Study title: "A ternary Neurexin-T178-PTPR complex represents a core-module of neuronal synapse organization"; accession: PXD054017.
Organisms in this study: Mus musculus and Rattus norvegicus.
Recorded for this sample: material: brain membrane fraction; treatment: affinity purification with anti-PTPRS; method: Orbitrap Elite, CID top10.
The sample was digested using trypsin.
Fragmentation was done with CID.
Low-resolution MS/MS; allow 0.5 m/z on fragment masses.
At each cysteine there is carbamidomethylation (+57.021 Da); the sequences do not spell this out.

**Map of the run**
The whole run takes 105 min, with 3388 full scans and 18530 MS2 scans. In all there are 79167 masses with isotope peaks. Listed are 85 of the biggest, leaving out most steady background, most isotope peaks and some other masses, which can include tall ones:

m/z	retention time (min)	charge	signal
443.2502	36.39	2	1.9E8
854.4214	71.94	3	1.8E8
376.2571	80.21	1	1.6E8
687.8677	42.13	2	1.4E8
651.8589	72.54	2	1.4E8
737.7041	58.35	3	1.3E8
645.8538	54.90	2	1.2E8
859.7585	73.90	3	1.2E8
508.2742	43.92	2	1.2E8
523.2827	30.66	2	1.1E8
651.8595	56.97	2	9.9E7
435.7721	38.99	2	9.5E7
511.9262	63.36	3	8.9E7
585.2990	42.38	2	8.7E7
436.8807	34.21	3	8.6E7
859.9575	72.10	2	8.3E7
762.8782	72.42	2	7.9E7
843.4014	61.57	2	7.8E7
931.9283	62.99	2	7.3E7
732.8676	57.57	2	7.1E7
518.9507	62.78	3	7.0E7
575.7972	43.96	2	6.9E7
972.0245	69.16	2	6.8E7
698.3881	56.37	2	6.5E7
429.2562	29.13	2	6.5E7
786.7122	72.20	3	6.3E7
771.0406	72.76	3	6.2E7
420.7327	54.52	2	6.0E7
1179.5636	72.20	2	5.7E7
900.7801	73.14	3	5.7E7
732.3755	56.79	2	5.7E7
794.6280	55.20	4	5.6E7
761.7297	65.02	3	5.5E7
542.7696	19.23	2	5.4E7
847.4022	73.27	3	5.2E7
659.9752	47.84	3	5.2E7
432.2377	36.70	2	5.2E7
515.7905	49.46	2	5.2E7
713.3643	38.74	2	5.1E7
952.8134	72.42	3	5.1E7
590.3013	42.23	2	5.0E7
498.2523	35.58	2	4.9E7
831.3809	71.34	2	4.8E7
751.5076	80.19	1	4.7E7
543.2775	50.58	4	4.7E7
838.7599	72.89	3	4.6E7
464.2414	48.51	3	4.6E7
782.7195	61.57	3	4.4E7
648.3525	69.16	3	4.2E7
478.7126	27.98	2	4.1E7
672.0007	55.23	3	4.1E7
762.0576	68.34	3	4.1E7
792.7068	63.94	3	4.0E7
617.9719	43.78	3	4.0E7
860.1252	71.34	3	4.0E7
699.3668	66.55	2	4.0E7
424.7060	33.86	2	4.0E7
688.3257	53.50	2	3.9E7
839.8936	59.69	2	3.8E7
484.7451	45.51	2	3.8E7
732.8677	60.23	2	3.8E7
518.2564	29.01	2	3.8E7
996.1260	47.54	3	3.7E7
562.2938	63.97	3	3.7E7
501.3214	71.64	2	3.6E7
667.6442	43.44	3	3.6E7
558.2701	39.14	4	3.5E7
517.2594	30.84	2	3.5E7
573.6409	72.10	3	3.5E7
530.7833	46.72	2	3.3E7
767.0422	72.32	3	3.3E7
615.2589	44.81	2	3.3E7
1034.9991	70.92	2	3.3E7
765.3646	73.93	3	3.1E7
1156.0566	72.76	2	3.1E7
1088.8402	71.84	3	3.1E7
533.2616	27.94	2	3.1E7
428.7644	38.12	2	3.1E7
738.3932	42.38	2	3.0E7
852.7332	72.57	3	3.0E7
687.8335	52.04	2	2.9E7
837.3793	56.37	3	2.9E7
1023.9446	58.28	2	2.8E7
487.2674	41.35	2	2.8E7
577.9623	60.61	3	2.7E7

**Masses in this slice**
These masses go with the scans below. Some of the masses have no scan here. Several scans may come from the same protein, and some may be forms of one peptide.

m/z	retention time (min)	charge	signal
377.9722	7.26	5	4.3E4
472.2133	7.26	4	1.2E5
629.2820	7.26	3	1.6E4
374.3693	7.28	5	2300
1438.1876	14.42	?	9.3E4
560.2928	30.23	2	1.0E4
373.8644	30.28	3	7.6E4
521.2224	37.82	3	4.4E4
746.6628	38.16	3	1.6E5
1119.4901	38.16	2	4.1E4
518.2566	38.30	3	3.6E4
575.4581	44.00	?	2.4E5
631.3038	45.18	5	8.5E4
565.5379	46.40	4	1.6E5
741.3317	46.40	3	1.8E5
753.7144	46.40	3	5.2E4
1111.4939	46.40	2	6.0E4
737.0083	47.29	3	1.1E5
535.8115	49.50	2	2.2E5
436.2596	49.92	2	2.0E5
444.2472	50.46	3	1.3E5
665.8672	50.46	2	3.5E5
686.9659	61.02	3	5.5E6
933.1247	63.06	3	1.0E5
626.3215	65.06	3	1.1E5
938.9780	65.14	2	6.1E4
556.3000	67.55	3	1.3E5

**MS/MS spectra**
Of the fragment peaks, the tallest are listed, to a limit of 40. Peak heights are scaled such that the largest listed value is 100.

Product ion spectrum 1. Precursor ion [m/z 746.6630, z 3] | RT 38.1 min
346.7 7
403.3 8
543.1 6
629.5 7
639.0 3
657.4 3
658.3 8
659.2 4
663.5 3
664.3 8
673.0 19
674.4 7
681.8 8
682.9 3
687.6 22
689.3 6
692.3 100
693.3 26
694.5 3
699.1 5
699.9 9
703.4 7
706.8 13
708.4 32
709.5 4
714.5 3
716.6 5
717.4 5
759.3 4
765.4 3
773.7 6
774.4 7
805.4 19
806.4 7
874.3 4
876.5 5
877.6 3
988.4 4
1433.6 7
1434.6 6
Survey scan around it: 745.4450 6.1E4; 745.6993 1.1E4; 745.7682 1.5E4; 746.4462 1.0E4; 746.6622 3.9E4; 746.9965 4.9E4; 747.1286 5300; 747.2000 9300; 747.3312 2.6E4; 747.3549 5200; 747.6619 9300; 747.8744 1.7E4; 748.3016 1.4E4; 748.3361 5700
Peptide call: LQDDADTDNTGESALPTM(ox)TAR (strong, 90%)
Peak assignments: 346.7 y6^2, 403.3 y7^2, 543.1 b5, 658.3 b6, 659.2 b6 M+1, 673.0 b13-H2O^2, 681.8 b13^2, 692.3 y6, 693.3 y6 M+1, 708.4 b14-H2O^2, 759.3 b7, 805.4 y7, 806.4 y7 M+1, 874.3 b8, 876.5 y8, 877.6 y8 M+1, 988.4 b9, 1433.6 b14, 1434.6 b14 M+1

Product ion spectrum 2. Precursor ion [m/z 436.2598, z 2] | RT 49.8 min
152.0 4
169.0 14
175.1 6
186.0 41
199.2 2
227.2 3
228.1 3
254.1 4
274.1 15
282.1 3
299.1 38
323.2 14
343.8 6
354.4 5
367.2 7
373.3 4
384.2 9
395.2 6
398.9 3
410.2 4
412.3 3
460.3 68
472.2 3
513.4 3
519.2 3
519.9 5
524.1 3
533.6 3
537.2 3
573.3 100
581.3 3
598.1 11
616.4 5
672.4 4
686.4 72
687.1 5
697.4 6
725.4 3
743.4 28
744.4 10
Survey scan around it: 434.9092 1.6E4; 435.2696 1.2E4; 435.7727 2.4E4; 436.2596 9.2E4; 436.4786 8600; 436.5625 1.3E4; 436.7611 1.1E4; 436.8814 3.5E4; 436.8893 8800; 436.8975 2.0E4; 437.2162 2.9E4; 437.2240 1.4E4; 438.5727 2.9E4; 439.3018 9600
Peptide call: GQILWVR (very strong, 99%)
Peak assignments: 169.0 b2-NH3, 175.1 y1, 186.0 b2, 274.1 y2, 282.1 b3-NH3, 299.1 b3, 343.8 y5^2, 384.2 a4, 395.2 b4-NH3, 412.3 b4, 460.3 y3, 573.3 y4, 581.3 b5-NH3, 598.1 b5, 686.4 y5, 697.4 b6

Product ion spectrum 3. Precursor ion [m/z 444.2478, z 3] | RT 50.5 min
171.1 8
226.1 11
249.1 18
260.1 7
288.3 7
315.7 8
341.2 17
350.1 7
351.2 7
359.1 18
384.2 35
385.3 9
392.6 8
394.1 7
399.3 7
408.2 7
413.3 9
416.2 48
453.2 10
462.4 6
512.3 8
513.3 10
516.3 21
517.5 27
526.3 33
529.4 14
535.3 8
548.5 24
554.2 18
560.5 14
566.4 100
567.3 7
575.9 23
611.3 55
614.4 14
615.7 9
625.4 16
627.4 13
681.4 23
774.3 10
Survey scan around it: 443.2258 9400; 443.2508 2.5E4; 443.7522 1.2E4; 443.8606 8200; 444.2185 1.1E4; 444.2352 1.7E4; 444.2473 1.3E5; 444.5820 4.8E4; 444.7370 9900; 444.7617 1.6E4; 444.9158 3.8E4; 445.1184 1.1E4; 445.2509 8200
Peptide call: GSVQELSTIQIR (strong, 90%)
Peak assignments: 226.1 b3-H2O, 288.3 y2, 315.7 y5^2, 351.2 b7^2, 359.1 y6^2, 399.3 y3-NH3, 416.2 y3 or y7^2, 512.3 y4-NH3, 513.3 b10-H2O^2, 529.4 y4, 535.3 y9-H2O^2, 614.4 b6

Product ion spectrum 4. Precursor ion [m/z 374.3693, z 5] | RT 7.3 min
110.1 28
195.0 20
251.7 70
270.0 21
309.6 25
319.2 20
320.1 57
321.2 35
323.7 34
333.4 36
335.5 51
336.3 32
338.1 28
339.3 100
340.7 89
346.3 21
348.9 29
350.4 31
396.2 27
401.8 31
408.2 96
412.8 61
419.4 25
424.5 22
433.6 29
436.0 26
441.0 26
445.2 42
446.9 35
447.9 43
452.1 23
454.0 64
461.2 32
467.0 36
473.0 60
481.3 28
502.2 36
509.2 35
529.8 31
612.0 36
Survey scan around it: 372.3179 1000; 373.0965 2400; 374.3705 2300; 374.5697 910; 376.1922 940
Peptide call: HGSGLGHSSSHGQHGS(-h2o)GSGR (moderate, 65%) or HGSGLGHSSSHGQHGSGS(-h2o)GR (very weak, 20%)
The doubt is over which residue is modified.
Peak assignments, assuming the first: 110.1 H immonium, 195.0 b2, 319.2 y3, 323.7 b7^2, 339.3 b4, 348.9 b11^3, 350.4 y11^3, 445.2 y5, 452.1 b5, 454.0 y14^3 or b10^2, 481.3 y10^2, 502.2 y6, 509.2 b6, 529.8 y17^3, 612.0 y13^2

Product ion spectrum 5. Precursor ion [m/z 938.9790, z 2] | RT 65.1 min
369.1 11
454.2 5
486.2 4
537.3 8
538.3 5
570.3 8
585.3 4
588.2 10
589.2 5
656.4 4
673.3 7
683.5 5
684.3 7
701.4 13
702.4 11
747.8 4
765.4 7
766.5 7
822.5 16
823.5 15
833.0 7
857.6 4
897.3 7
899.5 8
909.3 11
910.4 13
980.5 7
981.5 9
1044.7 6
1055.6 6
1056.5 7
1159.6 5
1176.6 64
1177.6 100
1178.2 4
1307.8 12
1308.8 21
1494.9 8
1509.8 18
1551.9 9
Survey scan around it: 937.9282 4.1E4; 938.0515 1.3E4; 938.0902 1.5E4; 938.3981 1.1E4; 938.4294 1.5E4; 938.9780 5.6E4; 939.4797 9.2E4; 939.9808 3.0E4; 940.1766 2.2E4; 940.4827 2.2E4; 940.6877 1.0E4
Peptide call: AAAIGWMPVASGPMPAPPR (very strong, 99%)
Peak assignments: 369.1 y3, 537.3 y5, 570.3 b6, 673.3 a7, 683.5 b7-H2O, 684.3 b7-NH3, 701.4 b7, 765.4 y7, 822.5 y8, 897.3 b9, 909.3 y9, 980.5 y10, 1055.6 b11, 1159.6 y12-NH3, 1176.6 y12, 1307.8 y13

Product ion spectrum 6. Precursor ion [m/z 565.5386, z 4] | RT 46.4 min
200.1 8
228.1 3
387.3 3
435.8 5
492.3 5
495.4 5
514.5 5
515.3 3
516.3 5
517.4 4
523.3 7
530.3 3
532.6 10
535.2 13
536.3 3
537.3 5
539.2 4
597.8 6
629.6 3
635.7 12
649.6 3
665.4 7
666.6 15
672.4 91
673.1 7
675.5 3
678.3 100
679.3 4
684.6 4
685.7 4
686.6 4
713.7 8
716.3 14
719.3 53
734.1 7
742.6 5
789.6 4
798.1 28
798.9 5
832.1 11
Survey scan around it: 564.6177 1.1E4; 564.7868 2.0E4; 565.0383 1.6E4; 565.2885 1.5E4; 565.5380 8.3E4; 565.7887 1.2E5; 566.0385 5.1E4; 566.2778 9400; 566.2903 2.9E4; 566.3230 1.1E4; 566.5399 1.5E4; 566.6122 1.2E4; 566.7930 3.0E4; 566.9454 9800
Peptide call: NIQIKPMSTHMANQINQYK (strong, 90%)
Peak assignments: 200.1 a2, 228.1 b2, 532.6 b14^3, 535.2 y4-NH3, 536.3 y4-NH3 M+1, 635.7 y16^3, 665.4 y5, 672.4 y17-H2O^3 or y17-NH3^3, 678.3 y17^3, 734.1 b13^2, 798.1 b14^2, 832.1 y14^2

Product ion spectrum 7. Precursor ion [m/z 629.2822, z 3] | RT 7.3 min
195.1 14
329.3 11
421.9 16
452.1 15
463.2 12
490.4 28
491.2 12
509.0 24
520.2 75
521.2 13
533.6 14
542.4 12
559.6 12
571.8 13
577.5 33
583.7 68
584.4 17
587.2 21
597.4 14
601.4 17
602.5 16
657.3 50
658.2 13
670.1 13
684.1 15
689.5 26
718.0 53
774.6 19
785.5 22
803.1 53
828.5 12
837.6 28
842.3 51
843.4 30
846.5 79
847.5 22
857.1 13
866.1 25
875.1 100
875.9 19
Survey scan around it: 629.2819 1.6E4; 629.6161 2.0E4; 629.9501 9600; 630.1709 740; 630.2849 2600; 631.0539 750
Peptide call: HGSGLGHSSSHGQHGSGSGR (very strong, 99%)
Peak assignments: 195.1 b2, 329.3 y7^2, 421.9 y9^2, 452.1 b5, 463.2 y5, 490.4 y10^2, 520.2 y6, 521.2 y6 M+1, 533.6 y11^2, 542.4 b12-H2O^2, 577.5 y12^2, 583.7 y19^3, 657.3 y7, 658.2 y7 M+1, 684.1 b14^2, 689.5 y14^2, 718.0 y15^2, 774.6 y16^2, 785.5 y8, 803.1 y17^2, 842.3 y9, 843.4 y9 M+1, 846.5 y18^2, 875.1 y19^2

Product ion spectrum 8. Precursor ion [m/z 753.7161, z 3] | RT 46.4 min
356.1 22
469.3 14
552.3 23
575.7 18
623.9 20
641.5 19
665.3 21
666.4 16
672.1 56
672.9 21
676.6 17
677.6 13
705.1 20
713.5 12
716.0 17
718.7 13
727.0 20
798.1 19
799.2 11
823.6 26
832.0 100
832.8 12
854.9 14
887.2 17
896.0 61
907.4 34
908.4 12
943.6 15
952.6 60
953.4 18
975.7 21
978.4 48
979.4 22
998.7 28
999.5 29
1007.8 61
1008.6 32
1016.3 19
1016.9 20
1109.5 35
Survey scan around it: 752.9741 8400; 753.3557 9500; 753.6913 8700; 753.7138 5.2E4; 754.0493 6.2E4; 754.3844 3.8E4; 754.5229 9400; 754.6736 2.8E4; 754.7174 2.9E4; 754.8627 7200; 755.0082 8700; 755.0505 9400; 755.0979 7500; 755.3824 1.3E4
The same neutral mass as scan 6, in a different charge state and at about the same time. Recurring here: that scan's b14^2, y5 and y14^2.
Peptide call: NIQIKPMSTHMANQINQYK (very strong, 99%)
Peak assignments: 356.1 b3, 469.3 b4, 552.3 y4, 575.7 b10^2, 623.9 y10^2, 641.5 b11^2, 665.3 y5, 798.1 b14^2, 832.0 y14^2, 854.9 b15^2, 896.0 y15^2, 907.4 y7, 908.4 y7 M+1, 943.6 y16-H2O^2, 952.6 y16^2, 975.7 b17^2, 978.4 y8, 979.4 y8 M+1, 1016.9 y17^2, 1109.5 y9

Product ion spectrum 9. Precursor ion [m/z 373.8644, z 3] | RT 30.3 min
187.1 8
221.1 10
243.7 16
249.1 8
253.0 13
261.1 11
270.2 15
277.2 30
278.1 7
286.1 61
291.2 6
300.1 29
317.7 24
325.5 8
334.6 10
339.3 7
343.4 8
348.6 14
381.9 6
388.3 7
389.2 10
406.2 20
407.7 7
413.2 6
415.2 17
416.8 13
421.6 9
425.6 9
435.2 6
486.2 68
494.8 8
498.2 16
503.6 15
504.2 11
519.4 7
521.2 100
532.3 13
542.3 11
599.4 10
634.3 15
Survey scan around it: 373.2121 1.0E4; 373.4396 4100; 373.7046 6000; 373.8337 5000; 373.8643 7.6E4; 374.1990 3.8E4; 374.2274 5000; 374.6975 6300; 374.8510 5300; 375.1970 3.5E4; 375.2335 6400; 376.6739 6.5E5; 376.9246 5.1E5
Peptide call: LRSELDQMK (very strong, 99%)
Peak assignments: 243.7 b4^2, 261.1 y4^2 or y2-NH3, 270.2 b2, 291.2 b5-H2O^2, 300.1 b5^2, 317.7 y5^2, 388.3 y3-H2O, 389.2 y3-NH3, 406.2 y3, 416.8 y7-H2O^2, 421.6 b7^2, 425.6 y7^2, 486.2 b4, 504.2 y8^2 or y4-NH3, 521.2 y4, 599.4 b5, 634.3 y5

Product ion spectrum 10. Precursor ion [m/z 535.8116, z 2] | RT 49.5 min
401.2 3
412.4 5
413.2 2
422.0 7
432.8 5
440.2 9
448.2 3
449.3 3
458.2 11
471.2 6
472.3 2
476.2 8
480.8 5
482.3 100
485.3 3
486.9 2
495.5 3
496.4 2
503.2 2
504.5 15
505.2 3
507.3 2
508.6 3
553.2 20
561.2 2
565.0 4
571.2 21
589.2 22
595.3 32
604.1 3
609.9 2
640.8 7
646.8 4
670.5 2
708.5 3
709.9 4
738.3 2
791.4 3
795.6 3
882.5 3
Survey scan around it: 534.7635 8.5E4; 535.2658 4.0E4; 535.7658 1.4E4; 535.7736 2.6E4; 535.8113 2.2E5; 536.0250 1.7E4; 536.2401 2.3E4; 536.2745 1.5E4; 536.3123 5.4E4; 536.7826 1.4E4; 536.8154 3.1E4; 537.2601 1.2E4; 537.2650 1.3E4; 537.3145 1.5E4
Peptide call: STSSLIPPIR (very strong, 99%)
Peak assignments: 448.2 a5, 458.2 b5-H2O, 476.2 b5, 482.3 y4, 571.2 b6-H2O, 589.2 b6, 595.3 y5, 708.5 y6, 795.6 y7, 882.5 y8

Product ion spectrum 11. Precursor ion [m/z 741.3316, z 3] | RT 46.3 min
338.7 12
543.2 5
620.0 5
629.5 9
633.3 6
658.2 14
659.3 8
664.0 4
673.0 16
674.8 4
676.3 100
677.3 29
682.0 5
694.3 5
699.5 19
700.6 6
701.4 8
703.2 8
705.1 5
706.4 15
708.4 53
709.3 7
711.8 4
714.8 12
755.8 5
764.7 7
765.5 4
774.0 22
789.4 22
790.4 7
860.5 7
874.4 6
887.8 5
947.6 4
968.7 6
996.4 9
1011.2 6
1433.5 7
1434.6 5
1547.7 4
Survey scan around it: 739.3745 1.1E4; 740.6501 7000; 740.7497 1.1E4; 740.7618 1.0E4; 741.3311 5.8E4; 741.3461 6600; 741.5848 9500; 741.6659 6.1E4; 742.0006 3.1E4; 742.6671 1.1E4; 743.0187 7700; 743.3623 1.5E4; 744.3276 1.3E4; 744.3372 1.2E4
Relative to scan 1, this peptide measures about 15.99 Da lighter. Shared peaks include scan 1's b5, b6, b8, b13^2 and b14. Moved by the same mass, divided by the ion's charge: that scan's y6 to 676.3, y6^2 to 338.7, y7 to 789.4, y8 to 860.5.
Peptide call: LQDDADTDNTGESALPTMTAR (strong, 90%)
Peak assignments: 338.7 y6^2, 543.2 b5, 629.5 b12-H2O^2, 658.2 b6, 673.0 b13-H2O^2, 674.8 y13^2, 676.3 y6, 677.3 y6 M+1, 682.0 b13^2, 708.4 b14-H2O^2, 764.7 b15-H2O^2, 774.0 b15^2 or y15-H2O^2, 789.4 y7, 790.4 y7 M+1, 860.5 y8, 874.4 b8, 947.6 y9, 1433.5 b14, 1434.6 b14 M+1, 1547.7 y15-NH3

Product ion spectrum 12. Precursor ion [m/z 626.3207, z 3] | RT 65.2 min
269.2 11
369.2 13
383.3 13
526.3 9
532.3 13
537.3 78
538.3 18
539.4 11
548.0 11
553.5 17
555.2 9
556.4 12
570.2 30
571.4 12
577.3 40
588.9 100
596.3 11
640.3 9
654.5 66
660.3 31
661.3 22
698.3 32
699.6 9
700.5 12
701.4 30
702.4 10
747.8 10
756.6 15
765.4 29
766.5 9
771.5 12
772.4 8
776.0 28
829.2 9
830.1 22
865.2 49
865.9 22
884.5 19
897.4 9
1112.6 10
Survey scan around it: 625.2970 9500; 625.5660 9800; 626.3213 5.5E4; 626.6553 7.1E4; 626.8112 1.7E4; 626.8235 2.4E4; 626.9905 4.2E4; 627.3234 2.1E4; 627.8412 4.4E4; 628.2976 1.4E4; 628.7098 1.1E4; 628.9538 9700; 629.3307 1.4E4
The same neutral mass as scan 5, at another charge and at about the same time. Shared peaks include that scan's b6, b7, b9, y3, y5 and y7.
Peptide call: AAAIGWMPVASGPMPAPPR (strong, 90%)
Peak assignments: 269.2 y5^2, 369.2 y3, 383.3 y7^2, 537.3 y5, 538.3 y5 M+1, 548.0 b12-H2O^2, 570.2 b6, 571.4 b6 M+1, 588.9 y12^2, 596.3 b13-H2O^2, 654.5 y13^2, 701.4 b7, 702.4 b7 M+1, 747.8 y14^2, 765.4 y7, 766.5 y7 M+1, 776.0 y15^2, 897.4 b9, 1112.6 b12

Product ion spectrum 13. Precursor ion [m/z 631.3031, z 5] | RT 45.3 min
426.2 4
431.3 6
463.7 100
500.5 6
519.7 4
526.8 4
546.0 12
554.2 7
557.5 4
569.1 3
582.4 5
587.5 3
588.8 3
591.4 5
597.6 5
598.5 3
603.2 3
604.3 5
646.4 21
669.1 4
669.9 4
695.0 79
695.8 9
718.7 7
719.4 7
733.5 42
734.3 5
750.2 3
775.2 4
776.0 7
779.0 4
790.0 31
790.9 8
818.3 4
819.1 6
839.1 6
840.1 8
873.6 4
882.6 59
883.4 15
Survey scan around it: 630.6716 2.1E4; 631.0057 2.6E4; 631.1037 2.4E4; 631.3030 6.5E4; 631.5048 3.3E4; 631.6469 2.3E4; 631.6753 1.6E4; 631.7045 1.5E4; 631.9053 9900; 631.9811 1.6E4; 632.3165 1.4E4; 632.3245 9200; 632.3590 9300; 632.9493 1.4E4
Peptide call: ATGEHASVHEYPGELGQPPGLYPSNHPPGR isolated at M+1 (strong, 90%)
Peak assignments: 426.2 y4, 546.0 b16^3, 646.4 y12^2, 695.0 y13^2, 733.5 b14^2, 790.0 b15^2, 882.6 b17^2

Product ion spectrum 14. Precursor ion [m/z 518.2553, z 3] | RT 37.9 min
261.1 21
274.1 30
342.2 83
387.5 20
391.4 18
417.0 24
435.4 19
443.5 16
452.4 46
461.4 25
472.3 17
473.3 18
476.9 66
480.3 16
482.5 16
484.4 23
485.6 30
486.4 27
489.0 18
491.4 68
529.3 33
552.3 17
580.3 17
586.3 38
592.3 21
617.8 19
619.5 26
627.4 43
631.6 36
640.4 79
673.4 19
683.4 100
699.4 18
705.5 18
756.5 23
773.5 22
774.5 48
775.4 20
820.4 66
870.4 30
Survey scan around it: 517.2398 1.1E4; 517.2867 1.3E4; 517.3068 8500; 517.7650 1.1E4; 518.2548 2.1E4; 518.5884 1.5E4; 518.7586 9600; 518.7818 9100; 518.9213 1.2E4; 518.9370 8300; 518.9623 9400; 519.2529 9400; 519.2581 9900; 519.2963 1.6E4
Peptide call: LCPGSALGNPGPEQR (very strong, 99%)
Peak assignments: 274.1 b2, 342.2 y6^2, 484.4 y9^2 or b10^2, 529.3 y4, 552.3 b12-H2O^2, 586.3 y5 or b6, 592.3 y12^2, 640.4 y13^2, 683.4 y6, 699.4 b7, 756.5 b8, 870.4 b9

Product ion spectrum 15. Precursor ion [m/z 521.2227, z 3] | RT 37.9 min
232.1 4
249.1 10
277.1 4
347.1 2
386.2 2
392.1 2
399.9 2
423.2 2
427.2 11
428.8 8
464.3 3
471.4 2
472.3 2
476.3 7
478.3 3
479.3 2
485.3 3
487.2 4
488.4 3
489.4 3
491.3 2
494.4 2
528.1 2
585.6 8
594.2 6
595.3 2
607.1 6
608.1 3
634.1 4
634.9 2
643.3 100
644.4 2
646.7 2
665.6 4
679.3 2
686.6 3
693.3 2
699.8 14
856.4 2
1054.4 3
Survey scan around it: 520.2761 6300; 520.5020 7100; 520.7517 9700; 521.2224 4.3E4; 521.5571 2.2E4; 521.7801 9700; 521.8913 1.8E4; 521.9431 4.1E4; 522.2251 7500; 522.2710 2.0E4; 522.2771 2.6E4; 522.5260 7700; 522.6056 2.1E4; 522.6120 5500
Peptide call: YLDDRYEMEDGR (very strong, 99%)
Peak assignments: 232.1 y2, 249.1 a2, 277.1 b2, 347.1 y3, 392.1 b3, 476.3 y4, 478.3 b7^2, 528.1 y8^2, 585.6 y9^2, 607.1 y5, 643.3 y10^2, 699.8 y11^2

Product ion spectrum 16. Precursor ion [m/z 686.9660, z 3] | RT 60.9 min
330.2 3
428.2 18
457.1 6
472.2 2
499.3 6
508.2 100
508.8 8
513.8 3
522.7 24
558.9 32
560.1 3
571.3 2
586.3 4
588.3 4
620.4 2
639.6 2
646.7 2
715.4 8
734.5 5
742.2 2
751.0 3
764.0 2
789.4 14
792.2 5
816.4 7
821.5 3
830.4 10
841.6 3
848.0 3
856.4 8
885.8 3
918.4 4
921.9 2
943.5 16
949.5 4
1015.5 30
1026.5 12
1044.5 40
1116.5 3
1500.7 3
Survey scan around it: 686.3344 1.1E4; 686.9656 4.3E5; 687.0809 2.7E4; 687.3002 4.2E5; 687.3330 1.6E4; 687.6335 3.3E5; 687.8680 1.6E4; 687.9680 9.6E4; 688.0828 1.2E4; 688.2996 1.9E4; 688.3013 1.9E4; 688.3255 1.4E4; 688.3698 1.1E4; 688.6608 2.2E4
Peptide call: unidentified

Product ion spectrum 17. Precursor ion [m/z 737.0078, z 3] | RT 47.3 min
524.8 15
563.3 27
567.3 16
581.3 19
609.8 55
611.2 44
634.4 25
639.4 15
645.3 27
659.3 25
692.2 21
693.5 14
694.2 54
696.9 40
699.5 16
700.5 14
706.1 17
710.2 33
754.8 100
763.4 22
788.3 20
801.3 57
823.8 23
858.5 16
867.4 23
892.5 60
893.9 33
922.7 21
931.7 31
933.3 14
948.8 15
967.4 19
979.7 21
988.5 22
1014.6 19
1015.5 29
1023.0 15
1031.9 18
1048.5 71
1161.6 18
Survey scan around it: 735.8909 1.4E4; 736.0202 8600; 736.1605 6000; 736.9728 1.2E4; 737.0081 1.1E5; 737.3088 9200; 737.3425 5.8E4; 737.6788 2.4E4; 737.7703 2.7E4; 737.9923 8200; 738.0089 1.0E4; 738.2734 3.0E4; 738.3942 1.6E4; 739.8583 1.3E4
Peptide call: AIEKDSCEDIGVEEASELSK (very strong, 99%)
Peak assignments: 524.8 y10^2 or b9^2, 563.3 y5, 581.3 b10^2 or y11^2, 609.8 b11^2, 634.4 y6, 659.3 b12^2, 763.4 y7, 788.3 b14^2, 823.8 b15^2, 858.5 b16-H2O^2, 867.4 b16^2, 892.5 y8, 979.7 b18-H2O^2, 988.5 b18^2, 1023.0 b19-H2O^2, 1031.9 b19^2, 1048.5 b9 or y10, 1161.6 b10 or y11

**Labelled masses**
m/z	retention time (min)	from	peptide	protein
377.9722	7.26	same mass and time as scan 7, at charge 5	HGSGLGHSSSHGQHGSGSGR	HRNR of Homo sapiens, a contaminant
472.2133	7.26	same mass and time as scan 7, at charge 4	HGSGLGHSSSHGQHGSGSGR	HRNR of Homo sapiens, a contaminant
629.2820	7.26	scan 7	HGSGLGHSSSHGQHGSGSGR	HRNR of Homo sapiens, a contaminant
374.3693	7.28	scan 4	HGSGLGHSSSHGQHGS(-h2o)GSGR (site uncertain)	HRNR of Homo sapiens, a contaminant
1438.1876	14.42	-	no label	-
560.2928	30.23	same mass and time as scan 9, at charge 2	LRSELDQMK	Ppfia2
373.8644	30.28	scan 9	LRSELDQMK	Ppfia2
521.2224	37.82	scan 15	YLDDRYEMEDGR	Adcy9
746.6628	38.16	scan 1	LQDDADTDNTGESALPTM(ox)TAR	Kcnd2
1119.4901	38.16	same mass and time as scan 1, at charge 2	LQDDADTDNTGESALPTM(ox)TAR	Kcnd2
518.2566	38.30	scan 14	LCPGSALGNPGPEQR	Slc4a3
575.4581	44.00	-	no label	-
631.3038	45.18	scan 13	ATGEHASVHEYPGELGQPPGLYPSNHPPGR isolated at M+1	Cacnb1
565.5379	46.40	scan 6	NIQIKPMSTHMANQINQYK	Kcnma1
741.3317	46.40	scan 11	LQDDADTDNTGESALPTMTAR	Kcnd2
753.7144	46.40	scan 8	NIQIKPMSTHMANQINQYK	Kcnma1
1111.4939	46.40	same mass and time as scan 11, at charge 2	LQDDADTDNTGESALPTMTAR	Kcnd2
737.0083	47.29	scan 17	AIEKDSCEDIGVEEASELSK	Adcy9
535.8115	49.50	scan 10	STSSLIPPIR	Kcnma1
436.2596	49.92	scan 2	GQILWVR	Atp2b4
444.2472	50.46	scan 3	GSVQELSTIQIR	Kcnd2
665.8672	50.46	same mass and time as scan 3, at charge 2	GSVQELSTIQIR	Kcnd2
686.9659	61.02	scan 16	no label	-
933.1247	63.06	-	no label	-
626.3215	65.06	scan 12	AAAIGWMPVASGPMPAPPR	Kcnd2
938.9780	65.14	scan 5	AAAIGWMPVASGPMPAPPR	Kcnd2
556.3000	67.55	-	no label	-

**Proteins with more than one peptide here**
- Scans 1, 3, 5, 11 and 12: 3 peptides of A-type voltage-gated potassium channel KCND2 (Kcnd2, Q9Z0V2, Mus musculus). These scans cover residues 14-32, 148-168 and 551-562 of its 630 residues.
- Scans 6, 8 and 10: 2 peptides of Calcium-activated potassium channel subunit alpha-1 (Kcnma1, F1LNC7, Rattus norvegicus). These scans cover residues 1228-1256 of its 1262 residues.
- Scans 15 and 17: 2 peptides of Adenylate cyclase type 9 (Adcy9, P51830, Mus musculus). These scans cover residues 538-549 and 1327-1346 of its 1353 residues.